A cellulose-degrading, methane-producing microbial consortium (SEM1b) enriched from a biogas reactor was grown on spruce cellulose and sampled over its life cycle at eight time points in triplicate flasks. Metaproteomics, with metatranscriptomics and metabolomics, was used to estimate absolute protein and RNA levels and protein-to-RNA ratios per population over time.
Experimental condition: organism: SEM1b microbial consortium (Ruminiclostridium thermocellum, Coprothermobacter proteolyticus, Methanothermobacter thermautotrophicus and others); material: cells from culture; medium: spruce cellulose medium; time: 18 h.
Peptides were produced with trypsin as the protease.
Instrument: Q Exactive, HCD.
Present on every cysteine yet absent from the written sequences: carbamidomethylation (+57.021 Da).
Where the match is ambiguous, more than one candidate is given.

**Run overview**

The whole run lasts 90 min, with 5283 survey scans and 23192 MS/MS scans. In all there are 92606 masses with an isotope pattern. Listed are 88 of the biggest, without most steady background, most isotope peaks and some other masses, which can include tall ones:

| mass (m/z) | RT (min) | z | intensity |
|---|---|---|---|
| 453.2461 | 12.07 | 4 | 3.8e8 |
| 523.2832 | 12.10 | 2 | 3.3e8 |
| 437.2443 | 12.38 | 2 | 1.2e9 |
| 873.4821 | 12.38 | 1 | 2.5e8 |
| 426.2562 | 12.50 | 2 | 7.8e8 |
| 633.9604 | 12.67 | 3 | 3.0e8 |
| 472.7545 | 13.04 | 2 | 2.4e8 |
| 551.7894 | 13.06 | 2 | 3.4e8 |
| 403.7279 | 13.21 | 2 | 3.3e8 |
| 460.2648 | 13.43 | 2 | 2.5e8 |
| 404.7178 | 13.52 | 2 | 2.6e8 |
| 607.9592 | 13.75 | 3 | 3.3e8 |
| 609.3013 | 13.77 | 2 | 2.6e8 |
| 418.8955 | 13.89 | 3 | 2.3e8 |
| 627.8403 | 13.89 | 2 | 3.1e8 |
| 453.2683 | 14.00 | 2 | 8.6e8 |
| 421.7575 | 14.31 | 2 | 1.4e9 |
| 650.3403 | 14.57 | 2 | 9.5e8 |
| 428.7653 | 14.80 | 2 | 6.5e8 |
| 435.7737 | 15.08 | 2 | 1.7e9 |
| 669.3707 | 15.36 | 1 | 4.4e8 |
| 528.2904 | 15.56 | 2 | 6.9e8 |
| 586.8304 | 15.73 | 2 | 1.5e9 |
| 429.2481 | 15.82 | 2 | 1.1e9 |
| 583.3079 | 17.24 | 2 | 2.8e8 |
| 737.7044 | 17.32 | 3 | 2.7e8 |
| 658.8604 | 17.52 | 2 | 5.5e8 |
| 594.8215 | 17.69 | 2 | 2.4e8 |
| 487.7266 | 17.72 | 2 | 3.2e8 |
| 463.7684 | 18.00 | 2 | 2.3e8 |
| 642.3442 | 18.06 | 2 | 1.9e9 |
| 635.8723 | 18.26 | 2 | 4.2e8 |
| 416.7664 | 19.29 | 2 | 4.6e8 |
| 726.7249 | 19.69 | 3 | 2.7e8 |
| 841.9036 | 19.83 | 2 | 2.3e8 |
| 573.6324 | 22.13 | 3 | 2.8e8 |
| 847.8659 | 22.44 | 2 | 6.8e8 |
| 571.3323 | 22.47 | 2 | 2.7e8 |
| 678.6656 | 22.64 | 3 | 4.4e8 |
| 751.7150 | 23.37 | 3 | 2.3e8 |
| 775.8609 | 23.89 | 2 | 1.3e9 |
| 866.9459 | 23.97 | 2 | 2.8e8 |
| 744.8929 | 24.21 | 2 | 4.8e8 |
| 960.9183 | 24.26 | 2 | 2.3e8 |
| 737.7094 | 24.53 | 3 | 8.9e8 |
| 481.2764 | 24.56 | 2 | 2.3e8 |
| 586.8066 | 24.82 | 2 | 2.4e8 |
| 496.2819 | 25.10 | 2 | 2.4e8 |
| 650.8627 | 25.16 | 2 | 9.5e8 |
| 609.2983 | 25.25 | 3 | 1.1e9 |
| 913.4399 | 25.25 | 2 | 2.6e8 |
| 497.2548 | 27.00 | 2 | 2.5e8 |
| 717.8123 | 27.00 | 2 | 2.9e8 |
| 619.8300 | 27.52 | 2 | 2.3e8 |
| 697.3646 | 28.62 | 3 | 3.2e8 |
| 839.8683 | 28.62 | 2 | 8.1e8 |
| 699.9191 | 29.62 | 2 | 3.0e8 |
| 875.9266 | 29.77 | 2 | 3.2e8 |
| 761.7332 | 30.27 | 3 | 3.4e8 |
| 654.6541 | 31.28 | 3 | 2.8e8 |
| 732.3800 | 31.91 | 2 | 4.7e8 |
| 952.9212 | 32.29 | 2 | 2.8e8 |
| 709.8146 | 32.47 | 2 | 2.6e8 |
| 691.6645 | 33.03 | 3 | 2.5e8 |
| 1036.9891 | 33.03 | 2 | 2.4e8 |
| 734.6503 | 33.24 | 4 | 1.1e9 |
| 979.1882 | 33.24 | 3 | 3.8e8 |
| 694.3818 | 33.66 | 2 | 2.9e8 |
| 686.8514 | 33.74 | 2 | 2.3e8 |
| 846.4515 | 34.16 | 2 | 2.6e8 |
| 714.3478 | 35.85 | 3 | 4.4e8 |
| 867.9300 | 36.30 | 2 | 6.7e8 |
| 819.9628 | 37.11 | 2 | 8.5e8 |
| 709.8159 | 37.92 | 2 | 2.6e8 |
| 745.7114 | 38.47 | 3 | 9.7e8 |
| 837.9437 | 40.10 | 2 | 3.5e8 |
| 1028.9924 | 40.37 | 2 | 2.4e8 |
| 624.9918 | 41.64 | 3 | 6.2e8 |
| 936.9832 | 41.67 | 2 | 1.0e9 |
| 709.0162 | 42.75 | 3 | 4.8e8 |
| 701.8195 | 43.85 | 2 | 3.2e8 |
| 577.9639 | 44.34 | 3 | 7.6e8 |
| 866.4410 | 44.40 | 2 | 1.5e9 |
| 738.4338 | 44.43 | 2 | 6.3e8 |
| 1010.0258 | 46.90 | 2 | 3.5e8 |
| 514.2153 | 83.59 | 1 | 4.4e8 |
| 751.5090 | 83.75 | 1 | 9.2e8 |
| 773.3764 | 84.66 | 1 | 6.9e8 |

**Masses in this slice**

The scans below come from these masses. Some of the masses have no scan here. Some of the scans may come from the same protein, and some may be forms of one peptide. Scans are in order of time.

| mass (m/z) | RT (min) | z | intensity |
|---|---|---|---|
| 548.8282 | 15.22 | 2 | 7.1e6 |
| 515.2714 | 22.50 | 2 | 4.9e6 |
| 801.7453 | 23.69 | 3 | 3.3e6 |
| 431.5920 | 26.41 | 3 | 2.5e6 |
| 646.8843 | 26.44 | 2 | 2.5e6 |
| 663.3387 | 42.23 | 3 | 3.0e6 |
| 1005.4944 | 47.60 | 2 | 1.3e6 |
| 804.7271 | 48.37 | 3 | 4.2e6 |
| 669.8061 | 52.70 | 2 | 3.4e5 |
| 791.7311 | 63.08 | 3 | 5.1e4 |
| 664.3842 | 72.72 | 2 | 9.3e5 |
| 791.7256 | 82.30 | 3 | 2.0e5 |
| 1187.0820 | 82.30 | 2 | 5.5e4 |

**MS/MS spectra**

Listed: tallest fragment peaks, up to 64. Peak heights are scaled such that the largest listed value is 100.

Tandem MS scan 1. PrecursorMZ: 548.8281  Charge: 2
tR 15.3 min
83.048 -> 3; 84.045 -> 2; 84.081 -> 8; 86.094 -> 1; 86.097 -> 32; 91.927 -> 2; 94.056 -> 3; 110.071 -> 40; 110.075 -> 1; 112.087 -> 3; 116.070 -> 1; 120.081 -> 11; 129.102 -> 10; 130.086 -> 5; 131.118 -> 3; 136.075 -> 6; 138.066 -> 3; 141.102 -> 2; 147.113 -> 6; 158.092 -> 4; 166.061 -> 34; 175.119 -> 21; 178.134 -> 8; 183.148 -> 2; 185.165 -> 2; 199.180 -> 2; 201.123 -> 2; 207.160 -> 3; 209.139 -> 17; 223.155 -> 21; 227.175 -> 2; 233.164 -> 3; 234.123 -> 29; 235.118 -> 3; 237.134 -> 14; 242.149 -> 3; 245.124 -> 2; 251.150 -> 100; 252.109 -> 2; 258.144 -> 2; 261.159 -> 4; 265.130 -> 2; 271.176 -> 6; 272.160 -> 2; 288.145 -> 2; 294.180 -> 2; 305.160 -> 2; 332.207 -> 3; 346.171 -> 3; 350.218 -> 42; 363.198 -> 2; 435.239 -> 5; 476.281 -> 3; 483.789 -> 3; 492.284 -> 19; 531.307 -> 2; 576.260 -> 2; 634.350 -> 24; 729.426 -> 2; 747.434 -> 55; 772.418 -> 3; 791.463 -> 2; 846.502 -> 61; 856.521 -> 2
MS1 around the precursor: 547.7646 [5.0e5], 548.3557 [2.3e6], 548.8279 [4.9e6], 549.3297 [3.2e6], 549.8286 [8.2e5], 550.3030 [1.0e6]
Fragment ions: {"175.119": "y1 +R", "363.198": "y3 +TS", "476.281": "y4 +L", "634.350": "y6 +SA", "747.434": "y7 +I", "846.502": "y8 +V", "492.284": "y9++ +H", "251.150": "b2 +LH", "350.218": "b3 +V", "158.092": "y1-NH3", "245.124": "y2-NH3", "346.171": "y3-NH3", "729.426": "y7-H2O", "332.207": "b3-H2O", "223.155": "a2", "201.123": "int IS", "209.139": "int HV-CO", "237.134": "int HV", "272.160": "int ISA", "86.097": "immonium L/I", "110.071": "immonium H", "112.087": "immonium R-NH3"}
Candidate: LHVISALTSR (prob. 0.99)

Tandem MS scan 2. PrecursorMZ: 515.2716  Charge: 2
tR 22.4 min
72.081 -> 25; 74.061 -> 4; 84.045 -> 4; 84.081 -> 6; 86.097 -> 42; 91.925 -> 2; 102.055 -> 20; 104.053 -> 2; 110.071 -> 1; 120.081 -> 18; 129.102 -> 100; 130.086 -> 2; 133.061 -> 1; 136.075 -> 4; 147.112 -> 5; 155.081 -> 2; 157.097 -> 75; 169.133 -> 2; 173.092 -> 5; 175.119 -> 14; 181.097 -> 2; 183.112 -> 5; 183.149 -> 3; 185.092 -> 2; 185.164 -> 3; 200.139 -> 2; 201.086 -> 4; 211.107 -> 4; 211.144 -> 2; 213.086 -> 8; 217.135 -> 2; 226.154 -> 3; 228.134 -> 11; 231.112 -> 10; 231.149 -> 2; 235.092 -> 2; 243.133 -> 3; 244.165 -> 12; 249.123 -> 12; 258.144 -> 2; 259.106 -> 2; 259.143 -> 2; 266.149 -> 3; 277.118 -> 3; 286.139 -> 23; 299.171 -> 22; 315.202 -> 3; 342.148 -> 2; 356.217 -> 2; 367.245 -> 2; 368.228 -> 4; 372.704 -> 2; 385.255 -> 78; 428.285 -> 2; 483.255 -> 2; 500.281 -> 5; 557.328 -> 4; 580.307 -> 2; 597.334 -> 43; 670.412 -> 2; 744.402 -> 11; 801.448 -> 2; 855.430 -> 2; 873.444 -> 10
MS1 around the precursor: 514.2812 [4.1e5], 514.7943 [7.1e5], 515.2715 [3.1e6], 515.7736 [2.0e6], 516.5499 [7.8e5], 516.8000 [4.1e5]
Fragment ions: {"175.119": "y1 +R", "385.255": "y3 +PI", "500.281": "y4 +D", "597.334": "y5 +P", "299.171": "y5++", "744.402": "y6 +F", "372.704": "y6++", "873.444": "y7 +E", "157.097": "b2 +GV", "286.139": "b3 +E", "855.430": "b8", "367.245": "y3-H2O", "368.228": "y3-NH3", "483.255": "y4-NH3", "580.307": "y5-NH3", "129.102": "a2", "258.144": "a3", "183.149": "int PI-CO", "185.092": "int PD-CO", "211.144": "int PI", "213.086": "int PD", "249.123": "int EF-CO", "259.106": "int EF-H2O", "277.118": "int EF", "72.081": "immonium V", "84.045": "immonium E-H2O", "86.097": "immonium L/I", "102.055": "immonium E", "120.081": "immonium F"}
Candidate: GVEFPDPIR (prob. 0.99)

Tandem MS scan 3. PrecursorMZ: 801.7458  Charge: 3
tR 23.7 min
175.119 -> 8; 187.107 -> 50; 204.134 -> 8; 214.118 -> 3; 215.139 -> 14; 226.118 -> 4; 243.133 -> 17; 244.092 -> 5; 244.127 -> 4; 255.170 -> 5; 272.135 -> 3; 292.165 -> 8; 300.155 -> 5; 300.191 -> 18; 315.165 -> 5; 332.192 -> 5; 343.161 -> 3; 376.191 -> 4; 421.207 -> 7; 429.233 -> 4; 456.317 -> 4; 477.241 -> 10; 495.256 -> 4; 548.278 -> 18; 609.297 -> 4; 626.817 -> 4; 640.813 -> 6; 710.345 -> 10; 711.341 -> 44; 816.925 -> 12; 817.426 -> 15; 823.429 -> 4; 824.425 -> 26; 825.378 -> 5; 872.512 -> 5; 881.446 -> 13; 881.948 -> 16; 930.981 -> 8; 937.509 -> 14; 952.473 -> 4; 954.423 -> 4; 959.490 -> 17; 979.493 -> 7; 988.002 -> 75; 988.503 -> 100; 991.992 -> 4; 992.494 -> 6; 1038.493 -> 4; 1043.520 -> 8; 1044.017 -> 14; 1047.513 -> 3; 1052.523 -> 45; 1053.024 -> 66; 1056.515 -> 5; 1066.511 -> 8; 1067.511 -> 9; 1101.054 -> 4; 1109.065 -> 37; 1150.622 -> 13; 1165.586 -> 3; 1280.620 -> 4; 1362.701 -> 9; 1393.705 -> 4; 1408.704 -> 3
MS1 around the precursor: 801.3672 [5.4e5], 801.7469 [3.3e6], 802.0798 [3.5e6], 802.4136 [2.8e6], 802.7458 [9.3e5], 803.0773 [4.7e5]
Fragment ions: {"175.119": "y1 +R", "376.191": "y3 +SN", "477.241": "y4 +T", "548.278": "y5 +A", "711.341": "y6 +Y", "824.425": "y7 +I", "937.509": "y8 +L", "1150.622": "y10 +NV", "1362.701": "y12 +PD", "816.925": "y14++ +NR", "881.446": "y15++ +E", "930.981": "y16++ +V", "959.490": "y17++ +G", "988.002": "y18++ +G", "1052.523": "y19++ +E", "1109.065": "y20++ +L", "187.107": "b2 +SV", "300.191": "b3 +L", "429.233": "b4 +E", "272.135": "y2-NH3", "979.493": "y18-NH3++", "1043.520": "y19-H2O++", "1044.017": "y19-NH3++", "214.118": "int NV", "215.139": "int LE-CO", "243.133": "int LE", "244.092": "int EN", "300.155": "int LEG", "343.161": "int VEN", "817.426": "y14++ M+1", "881.948": "y15++ M+1", "988.503": "y18++ M+1", "1053.024": "y19++ M+1"}
Candidate: SVLEGGVENRPDNVLIYATSNR (prob. 0.99)

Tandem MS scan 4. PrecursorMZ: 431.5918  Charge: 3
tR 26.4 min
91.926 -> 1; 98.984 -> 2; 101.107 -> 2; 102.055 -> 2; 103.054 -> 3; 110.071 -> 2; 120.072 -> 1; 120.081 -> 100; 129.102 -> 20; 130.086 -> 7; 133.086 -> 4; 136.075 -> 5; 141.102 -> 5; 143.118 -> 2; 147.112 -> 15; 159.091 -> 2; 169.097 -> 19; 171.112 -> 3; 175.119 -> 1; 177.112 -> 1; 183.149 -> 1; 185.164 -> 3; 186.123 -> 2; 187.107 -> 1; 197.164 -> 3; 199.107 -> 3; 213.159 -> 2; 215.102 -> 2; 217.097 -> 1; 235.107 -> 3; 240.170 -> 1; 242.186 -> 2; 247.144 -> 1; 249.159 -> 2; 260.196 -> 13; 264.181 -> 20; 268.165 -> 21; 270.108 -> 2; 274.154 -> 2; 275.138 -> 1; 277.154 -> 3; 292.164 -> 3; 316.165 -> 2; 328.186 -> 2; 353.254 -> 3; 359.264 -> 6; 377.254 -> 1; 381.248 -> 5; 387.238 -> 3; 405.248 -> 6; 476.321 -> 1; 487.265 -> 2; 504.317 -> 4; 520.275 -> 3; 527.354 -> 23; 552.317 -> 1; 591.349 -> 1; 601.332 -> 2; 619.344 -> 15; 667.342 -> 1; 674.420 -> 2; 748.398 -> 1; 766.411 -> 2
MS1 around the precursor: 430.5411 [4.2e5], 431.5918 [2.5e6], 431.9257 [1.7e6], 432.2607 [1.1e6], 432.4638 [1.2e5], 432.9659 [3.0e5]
Fragment ions: {"147.112": "y1 +K", "260.196": "y2 +L", "359.264": "y3 +V", "527.354": "y5 +PA", "264.181": "y5++", "674.420": "y6 +F", "292.164": "b2 +KY", "405.248": "b3 +L", "504.317": "b4 +V", "619.344": "b5 +D", "766.411": "b6 +F", "129.102": "y1-H2O", "130.086": "y1-NH3", "242.186": "y2-H2O", "274.154": "b2-H2O", "275.138": "b2-NH3", "387.238": "b3-H2O", "601.332": "b5-H2O", "748.398": "b6-H2O", "101.107": "a1", "377.254": "a3", "476.321": "a4", "591.349": "a5", "141.102": "int PA-CO", "143.118": "int AV-CO", "169.097": "int PA", "171.112": "int AV", "185.164": "int LV-CO", "187.107": "int VD-CO", "213.159": "int LV", "215.102": "int VD", "249.159": "int YL-CO", "268.165": "int PAV", "277.154": "int YL", "316.165": "int FPA", "328.186": "int LVD", "381.248": "int PAVL", "120.081": "immonium F", "136.075": "immonium Y"}
Candidate: KYLVDFPAVLK (prob. 0.99)

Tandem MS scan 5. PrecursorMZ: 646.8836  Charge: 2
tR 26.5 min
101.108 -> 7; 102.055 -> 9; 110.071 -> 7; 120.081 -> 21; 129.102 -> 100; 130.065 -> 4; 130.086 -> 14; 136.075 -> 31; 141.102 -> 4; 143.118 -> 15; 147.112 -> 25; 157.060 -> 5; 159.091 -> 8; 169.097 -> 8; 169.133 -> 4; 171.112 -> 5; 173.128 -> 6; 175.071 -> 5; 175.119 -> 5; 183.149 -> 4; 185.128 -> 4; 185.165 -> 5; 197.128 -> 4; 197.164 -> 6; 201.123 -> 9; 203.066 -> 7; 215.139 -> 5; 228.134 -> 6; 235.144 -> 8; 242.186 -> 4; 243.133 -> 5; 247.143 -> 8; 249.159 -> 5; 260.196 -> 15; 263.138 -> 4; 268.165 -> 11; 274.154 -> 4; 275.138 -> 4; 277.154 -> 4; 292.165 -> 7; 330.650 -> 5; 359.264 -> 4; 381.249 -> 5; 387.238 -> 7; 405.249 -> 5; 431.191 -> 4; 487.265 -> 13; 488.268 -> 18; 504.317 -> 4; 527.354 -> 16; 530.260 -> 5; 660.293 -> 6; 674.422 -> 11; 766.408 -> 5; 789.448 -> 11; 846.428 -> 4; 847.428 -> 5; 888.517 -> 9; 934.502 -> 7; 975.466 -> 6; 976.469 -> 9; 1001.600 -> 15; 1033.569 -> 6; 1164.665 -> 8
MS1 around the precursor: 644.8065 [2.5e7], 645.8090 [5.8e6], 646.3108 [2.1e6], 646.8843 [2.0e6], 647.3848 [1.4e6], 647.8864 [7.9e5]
Same neutral mass as scan 4, at another charge and at about the same time. Recurring here: scan 4's b3, b4, b6, y1, y2, y3, y5 and y6.
Fragment ions: {"147.112": "y1 +K", "260.196": "y2 +L", "359.264": "y3 +V", "527.354": "y5 +PA", "674.422": "y6 +F", "789.448": "y7 +D", "888.517": "y8 +V", "1001.600": "y9 +L", "1164.665": "y10 +Y", "292.165": "b2 +KY", "405.249": "b3 +L", "504.317": "b4 +V", "766.408": "b6 +DF", "934.502": "b8 +PA", "1033.569": "b9 +V", "129.102": "y1-H2O", "130.086": "y1-NH3", "242.186": "y2-H2O", "274.154": "b2-H2O", "275.138": "b2-NH3", "387.238": "b3-H2O", "101.108": "a1", "141.102": "int PA-CO", "143.118": "int AV-CO", "169.097": "int PA", "171.112": "int AV", "249.159": "int YL-CO", "268.165": "int PAV", "277.154": "int YL", "381.249": "int PAVL", "431.191": "int DFPA", "120.081": "immonium F", "136.075": "immonium Y"}
Candidate: KYLVDFPAVLK (prob. 0.99)

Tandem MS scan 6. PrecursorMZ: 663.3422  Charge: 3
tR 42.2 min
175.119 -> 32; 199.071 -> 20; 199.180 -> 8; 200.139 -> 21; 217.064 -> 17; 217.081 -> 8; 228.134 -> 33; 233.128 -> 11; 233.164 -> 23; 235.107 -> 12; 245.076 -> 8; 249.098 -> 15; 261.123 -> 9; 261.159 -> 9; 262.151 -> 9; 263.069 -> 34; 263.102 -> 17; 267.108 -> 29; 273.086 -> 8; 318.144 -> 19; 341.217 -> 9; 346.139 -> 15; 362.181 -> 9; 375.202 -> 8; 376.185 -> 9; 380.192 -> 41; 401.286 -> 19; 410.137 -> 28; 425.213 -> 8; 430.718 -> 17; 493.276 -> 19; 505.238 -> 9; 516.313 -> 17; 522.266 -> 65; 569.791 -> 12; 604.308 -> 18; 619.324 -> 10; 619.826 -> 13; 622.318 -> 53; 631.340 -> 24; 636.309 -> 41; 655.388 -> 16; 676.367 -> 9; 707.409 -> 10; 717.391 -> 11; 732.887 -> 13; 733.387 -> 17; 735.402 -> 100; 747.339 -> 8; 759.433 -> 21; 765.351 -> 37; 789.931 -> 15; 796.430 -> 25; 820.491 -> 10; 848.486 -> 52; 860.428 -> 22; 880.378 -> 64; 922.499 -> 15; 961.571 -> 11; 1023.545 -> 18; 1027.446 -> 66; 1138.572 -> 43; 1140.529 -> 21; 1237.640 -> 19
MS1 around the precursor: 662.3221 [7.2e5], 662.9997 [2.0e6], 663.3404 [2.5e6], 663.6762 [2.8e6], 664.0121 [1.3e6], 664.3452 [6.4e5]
Fragment ions: {"175.119": "y1 +R", "262.151": "y2 +S", "425.213": "y3 +Y", "522.266": "y4 +P", "636.309": "y5 +N", "765.351": "y6 +E", "880.378": "y7 +D", "1027.446": "y8 +F", "1140.529": "y9 +L", "267.108": "b2 +EH", "380.192": "b3 +I", "493.276": "b4 +I", "622.318": "b5 +E", "735.402": "b6 +L", "848.486": "b7 +I", "961.571": "b8 +L", "505.238": "y4-NH3", "747.339": "y6-H2O", "249.098": "b2-H2O", "362.181": "b3-H2O", "604.308": "b5-H2O", "717.391": "b6-H2O", "707.409": "a6", "820.491": "a7", "217.081": "int DE-CO", "233.128": "int PY-CO", "233.164": "int LF-CO", "235.107": "int FD-CO", "245.076": "int DE", "261.123": "int PY", "261.159": "int LF", "263.102": "int FD", "376.185": "int LFD"}
Candidate: EHIIELILFDENPYSR (prob. 0.99)

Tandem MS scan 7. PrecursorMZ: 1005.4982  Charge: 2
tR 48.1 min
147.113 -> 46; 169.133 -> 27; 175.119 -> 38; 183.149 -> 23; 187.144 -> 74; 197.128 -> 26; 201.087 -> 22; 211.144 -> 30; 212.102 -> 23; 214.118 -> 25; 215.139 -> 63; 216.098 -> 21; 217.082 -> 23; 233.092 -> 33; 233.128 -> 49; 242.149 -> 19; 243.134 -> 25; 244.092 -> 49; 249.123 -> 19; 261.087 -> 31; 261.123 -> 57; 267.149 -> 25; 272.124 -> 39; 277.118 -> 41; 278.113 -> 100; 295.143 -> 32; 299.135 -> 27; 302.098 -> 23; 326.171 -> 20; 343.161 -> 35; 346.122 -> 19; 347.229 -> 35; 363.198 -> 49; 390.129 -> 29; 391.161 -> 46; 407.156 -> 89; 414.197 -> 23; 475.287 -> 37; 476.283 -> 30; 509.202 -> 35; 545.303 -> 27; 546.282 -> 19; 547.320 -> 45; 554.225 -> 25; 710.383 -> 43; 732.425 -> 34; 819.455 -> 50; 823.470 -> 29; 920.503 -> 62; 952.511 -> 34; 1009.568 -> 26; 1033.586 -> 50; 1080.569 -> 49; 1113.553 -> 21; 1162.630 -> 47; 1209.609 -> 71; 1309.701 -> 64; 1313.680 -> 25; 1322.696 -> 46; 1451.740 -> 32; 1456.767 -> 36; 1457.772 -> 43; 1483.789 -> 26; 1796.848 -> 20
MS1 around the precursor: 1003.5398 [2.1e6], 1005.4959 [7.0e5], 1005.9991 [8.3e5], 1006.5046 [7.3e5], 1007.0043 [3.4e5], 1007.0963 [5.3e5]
Fragment ions: {"147.113": "y1 +K", "347.229": "y3 +SL", "475.287": "y4 +Q", "732.425": "y7 +GSI", "819.455": "y8 +S", "920.503": "y9 +T", "1033.586": "y10 +L", "1162.630": "y11 +E", "1309.701": "y12 +F", "1456.767": "y13 +F", "278.113": "b2 +YN", "407.156": "b3 +E", "554.225": "b4 +F", "261.087": "b2-NH3", "390.129": "b3-NH3", "391.161": "int NEF", "1457.772": "y13 M+1"}
Candidate: YNEFFFELTSGSIQSLK (prob. 0.99)

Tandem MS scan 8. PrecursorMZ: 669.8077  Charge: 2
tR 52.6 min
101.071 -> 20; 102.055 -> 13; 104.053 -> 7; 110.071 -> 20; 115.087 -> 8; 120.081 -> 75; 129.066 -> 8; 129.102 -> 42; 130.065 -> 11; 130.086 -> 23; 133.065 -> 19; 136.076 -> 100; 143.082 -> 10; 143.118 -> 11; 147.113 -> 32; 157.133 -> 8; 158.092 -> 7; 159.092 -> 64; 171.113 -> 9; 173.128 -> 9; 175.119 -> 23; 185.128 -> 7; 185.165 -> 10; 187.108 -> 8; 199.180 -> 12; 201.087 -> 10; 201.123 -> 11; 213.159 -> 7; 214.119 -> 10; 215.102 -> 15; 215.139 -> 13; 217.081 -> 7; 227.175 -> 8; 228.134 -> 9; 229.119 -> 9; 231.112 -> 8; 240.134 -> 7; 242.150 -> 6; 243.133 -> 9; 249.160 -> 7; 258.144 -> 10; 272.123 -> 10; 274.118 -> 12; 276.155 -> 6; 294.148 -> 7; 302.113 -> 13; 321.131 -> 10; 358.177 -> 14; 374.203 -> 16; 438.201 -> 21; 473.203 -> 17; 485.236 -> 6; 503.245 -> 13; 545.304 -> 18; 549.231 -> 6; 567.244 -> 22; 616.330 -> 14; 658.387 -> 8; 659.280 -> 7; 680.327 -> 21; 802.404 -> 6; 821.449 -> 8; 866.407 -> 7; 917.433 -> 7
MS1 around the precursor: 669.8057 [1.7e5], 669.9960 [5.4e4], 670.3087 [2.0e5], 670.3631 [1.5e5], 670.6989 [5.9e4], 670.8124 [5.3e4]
Fragment ions: {"147.113": "y1 +K", "294.148": "y2 +M(+15.99)", "438.201": "y4 +GS", "567.244": "y5 +E", "680.327": "y6 +L", "866.407": "y7 +W", "358.177": "b3 +(-17.03)-QFV", "473.203": "b4 +D", "659.280": "b5 +W", "129.102": "y1-H2O", "130.086": "y1-NH3", "374.203": "y4-CH4SO", "503.245": "y5-CH4SO", "549.231": "y5-H2O", "616.330": "y6-CH4SO", "802.404": "y7-CH4SO", "917.433": "y8-CH4SO", "231.112": "a2", "101.071": "immonium Q", "102.055": "immonium E", "104.053": "immonium M", "120.081": "immonium F", "159.092": "immonium W"}
Candidate: (-17.03)-QFVDWLEGSM(+15.99)K (prob. 0.99)

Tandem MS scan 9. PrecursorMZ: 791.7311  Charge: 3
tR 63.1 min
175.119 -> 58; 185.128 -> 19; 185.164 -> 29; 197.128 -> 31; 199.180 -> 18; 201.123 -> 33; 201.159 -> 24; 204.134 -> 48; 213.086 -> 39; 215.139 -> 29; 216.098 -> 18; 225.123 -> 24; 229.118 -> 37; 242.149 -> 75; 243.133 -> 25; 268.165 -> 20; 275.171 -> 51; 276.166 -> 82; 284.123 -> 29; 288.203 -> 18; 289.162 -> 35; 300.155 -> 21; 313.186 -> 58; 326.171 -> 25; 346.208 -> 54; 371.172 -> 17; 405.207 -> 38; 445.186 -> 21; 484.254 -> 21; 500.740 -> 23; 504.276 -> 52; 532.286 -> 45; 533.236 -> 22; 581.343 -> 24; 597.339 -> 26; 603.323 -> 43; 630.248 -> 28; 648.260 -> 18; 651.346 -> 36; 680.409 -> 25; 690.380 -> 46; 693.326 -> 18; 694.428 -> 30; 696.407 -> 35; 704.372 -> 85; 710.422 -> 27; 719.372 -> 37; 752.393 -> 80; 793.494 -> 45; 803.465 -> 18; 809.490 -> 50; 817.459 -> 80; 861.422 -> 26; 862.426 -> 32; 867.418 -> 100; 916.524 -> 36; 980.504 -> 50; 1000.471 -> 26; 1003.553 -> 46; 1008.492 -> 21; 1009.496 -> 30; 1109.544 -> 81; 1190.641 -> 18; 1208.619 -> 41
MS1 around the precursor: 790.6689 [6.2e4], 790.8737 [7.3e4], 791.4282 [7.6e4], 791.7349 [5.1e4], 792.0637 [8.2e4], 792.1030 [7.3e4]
Fragment ions: {"175.119": "y1 +R", "276.166": "y2 +T", "405.207": "y3 +E", "504.276": "y4 +V", "651.346": "y5 +F", "752.393": "y6 +T", "867.418": "y7 +D", "980.504": "y8 +I", "1109.544": "y9 +E", "1208.619": "y10 +V", "242.149": "b2 +IQ", "313.186": "b3 +A", "225.123": "b2-NH3", "1000.471": "b9-H2O"}
Candidate: IQALFDENSFVEIDTFVETR (prob. 0.90)

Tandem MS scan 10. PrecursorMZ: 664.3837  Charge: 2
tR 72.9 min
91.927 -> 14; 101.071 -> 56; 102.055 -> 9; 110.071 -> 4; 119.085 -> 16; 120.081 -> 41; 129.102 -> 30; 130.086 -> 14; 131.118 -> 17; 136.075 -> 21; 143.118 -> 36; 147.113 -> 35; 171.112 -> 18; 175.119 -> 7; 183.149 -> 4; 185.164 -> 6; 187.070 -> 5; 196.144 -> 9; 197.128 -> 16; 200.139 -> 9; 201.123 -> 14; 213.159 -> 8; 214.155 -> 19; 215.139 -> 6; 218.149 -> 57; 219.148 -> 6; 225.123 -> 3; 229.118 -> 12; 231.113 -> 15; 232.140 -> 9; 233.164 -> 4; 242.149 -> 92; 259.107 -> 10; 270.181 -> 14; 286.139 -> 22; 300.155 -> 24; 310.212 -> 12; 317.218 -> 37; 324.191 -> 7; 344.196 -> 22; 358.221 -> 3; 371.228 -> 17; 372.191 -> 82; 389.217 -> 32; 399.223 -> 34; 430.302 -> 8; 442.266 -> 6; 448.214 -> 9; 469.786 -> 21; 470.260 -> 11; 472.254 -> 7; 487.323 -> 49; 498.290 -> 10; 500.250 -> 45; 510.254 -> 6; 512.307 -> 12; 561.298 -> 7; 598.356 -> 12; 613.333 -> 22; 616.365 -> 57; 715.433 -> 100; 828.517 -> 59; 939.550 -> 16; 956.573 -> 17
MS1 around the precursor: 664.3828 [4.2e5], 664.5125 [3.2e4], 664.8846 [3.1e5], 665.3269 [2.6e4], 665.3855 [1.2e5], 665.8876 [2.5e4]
Fragment ions: {"147.113": "y1 +K", "218.149": "y2 +A", "317.218": "y3 +V", "430.302": "y4 +L", "487.323": "y5 +G", "616.365": "y6 +E", "715.433": "y7 +V", "358.221": "y7++", "828.517": "y8 +I", "956.573": "y9 +Q", "259.107": "b2 +(-17.03)-QF", "372.191": "b3 +L", "500.250": "b4 +Q", "613.333": "b5 +I", "129.102": "y1-H2O", "130.086": "y1-NH3", "200.139": "y2-H2O", "201.123": "y2-NH3", "598.356": "y6-H2O", "939.550": "y9-NH3", "469.786": "y9-H2O++", "231.113": "a2", "344.196": "a3", "472.254": "a4", "143.118": "int GL-CO", "171.112": "int GL", "185.164": "int IV-CO", "187.070": "int EG", "213.159": "int IV", "214.155": "int LQ-CO", "229.118": "int VE", "242.149": "int LQ", "270.181": "int GLV", "286.139": "int VEG", "300.155": "int EGL", "389.217": "int FLQ", "399.223": "int IVEG", "470.260": "int QIVE", "101.071": "immonium Q", "102.055": "immonium E", "120.081": "immonium F"}
Candidate: (-17.03)-QFLQIVEGLVAK (prob. 0.99)

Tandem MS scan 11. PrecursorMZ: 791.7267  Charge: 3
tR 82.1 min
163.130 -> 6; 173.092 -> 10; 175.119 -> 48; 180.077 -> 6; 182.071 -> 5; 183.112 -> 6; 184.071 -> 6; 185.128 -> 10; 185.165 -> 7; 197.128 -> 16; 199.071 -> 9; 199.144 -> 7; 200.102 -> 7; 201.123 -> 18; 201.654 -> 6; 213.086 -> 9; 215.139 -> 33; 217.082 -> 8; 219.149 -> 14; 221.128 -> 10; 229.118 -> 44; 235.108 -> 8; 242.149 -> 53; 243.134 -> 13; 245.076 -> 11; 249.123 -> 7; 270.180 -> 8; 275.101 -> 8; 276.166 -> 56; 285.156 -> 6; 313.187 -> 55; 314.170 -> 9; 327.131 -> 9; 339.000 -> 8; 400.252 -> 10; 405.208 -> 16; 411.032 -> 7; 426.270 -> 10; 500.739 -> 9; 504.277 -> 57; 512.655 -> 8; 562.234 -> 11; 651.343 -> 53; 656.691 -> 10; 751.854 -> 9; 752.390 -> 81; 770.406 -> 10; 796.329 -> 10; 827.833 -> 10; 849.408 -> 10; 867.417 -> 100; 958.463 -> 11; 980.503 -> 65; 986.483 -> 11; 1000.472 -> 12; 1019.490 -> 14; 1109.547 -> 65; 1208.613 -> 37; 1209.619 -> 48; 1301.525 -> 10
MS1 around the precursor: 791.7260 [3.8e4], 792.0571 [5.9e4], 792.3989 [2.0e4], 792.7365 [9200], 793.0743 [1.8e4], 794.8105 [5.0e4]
The same precursor as scan 9, but 19 min later. Recurring here: scan 9's y3, y4, y5, y6, y7, y8, y9 and y10.
Fragment ions: {"175.119": "y1 +R", "276.166": "y2 +T", "405.208": "y3 +E", "504.277": "y4 +V", "651.343": "y5 +F", "752.390": "y6 +T", "867.417": "y7 +D", "980.503": "y8 +I", "1109.547": "y9 +E", "1208.613": "y10 +V", "242.149": "b2 +IQ", "313.187": "b3 +A", "426.270": "b4 +L", "849.408": "y7-H2O", "1000.472": "b9-H2O", "185.128": "int AL", "199.071": "int DT-H2O", "200.102": "int QA", "201.123": "int VE-CO", "215.139": "int EI-CO", "217.082": "int DT", "221.128": "int TF-CO", "229.118": "int VE", "235.108": "int SF", "243.134": "int EI", "245.076": "int DE", "249.123": "int TF", "1209.619": "y10 M+1"}
Candidate: IQALFDENSFVEIDTFVETR (prob. 0.99)

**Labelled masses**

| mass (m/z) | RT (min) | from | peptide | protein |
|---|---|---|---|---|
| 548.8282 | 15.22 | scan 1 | LHVISALTSR | AAA+ ATPase domain-containing protein (A3DC44) |
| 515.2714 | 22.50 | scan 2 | GVEFPDPIR | AAA+ ATPase domain-containing protein (A3DC44) |
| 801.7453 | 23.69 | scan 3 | SVLEGGVENRPDNVLIYATSNR | AAA+ ATPase domain-containing protein (A3DC44) |
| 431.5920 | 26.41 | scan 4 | KYLVDFPAVLK | AAA+ ATPase domain-containing protein (A3DC44) |
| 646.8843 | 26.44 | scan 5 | KYLVDFPAVLK | AAA+ ATPase domain-containing protein (A3DC44) |
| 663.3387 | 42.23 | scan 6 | EHIIELILFDENPYSR | AAA+ ATPase domain-containing protein (A3DC44) |
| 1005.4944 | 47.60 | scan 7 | YNEFFFELTSGSIQSLK | AAA+ ATPase domain-containing protein (A3DC44) |
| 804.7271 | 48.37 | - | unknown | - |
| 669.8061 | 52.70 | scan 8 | (-17.03)-QFVDWLEGSM(+15.99)K | AAA+ ATPase domain-containing protein (A3DC44) |
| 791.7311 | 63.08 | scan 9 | IQALFDENSFVEIDTFVETR | Carboxyl transferase (A3DDA5) |
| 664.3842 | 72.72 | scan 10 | (-17.03)-QFLQIVEGLVAK | AAA+ ATPase domain-containing protein (A3DC44) |
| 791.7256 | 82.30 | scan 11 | IQALFDENSFVEIDTFVETR | Carboxyl transferase (A3DDA5) |
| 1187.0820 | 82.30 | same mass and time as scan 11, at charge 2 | IQALFDENSFVEIDTFVETR | Carboxyl transferase (A3DDA5) |

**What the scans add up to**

- Scans 1, 2, 3, 4, 5, 6, 7, 8 and 10: 8 peptides of AAA+ ATPase domain-containing protein (Cthe_0284, A3DC44, Acetivibrio thermocellus). These scans cover residues 53-85, 110-119, 212-220, 284-294, 324-345, 397-408 and 439-449 of its 452 residues.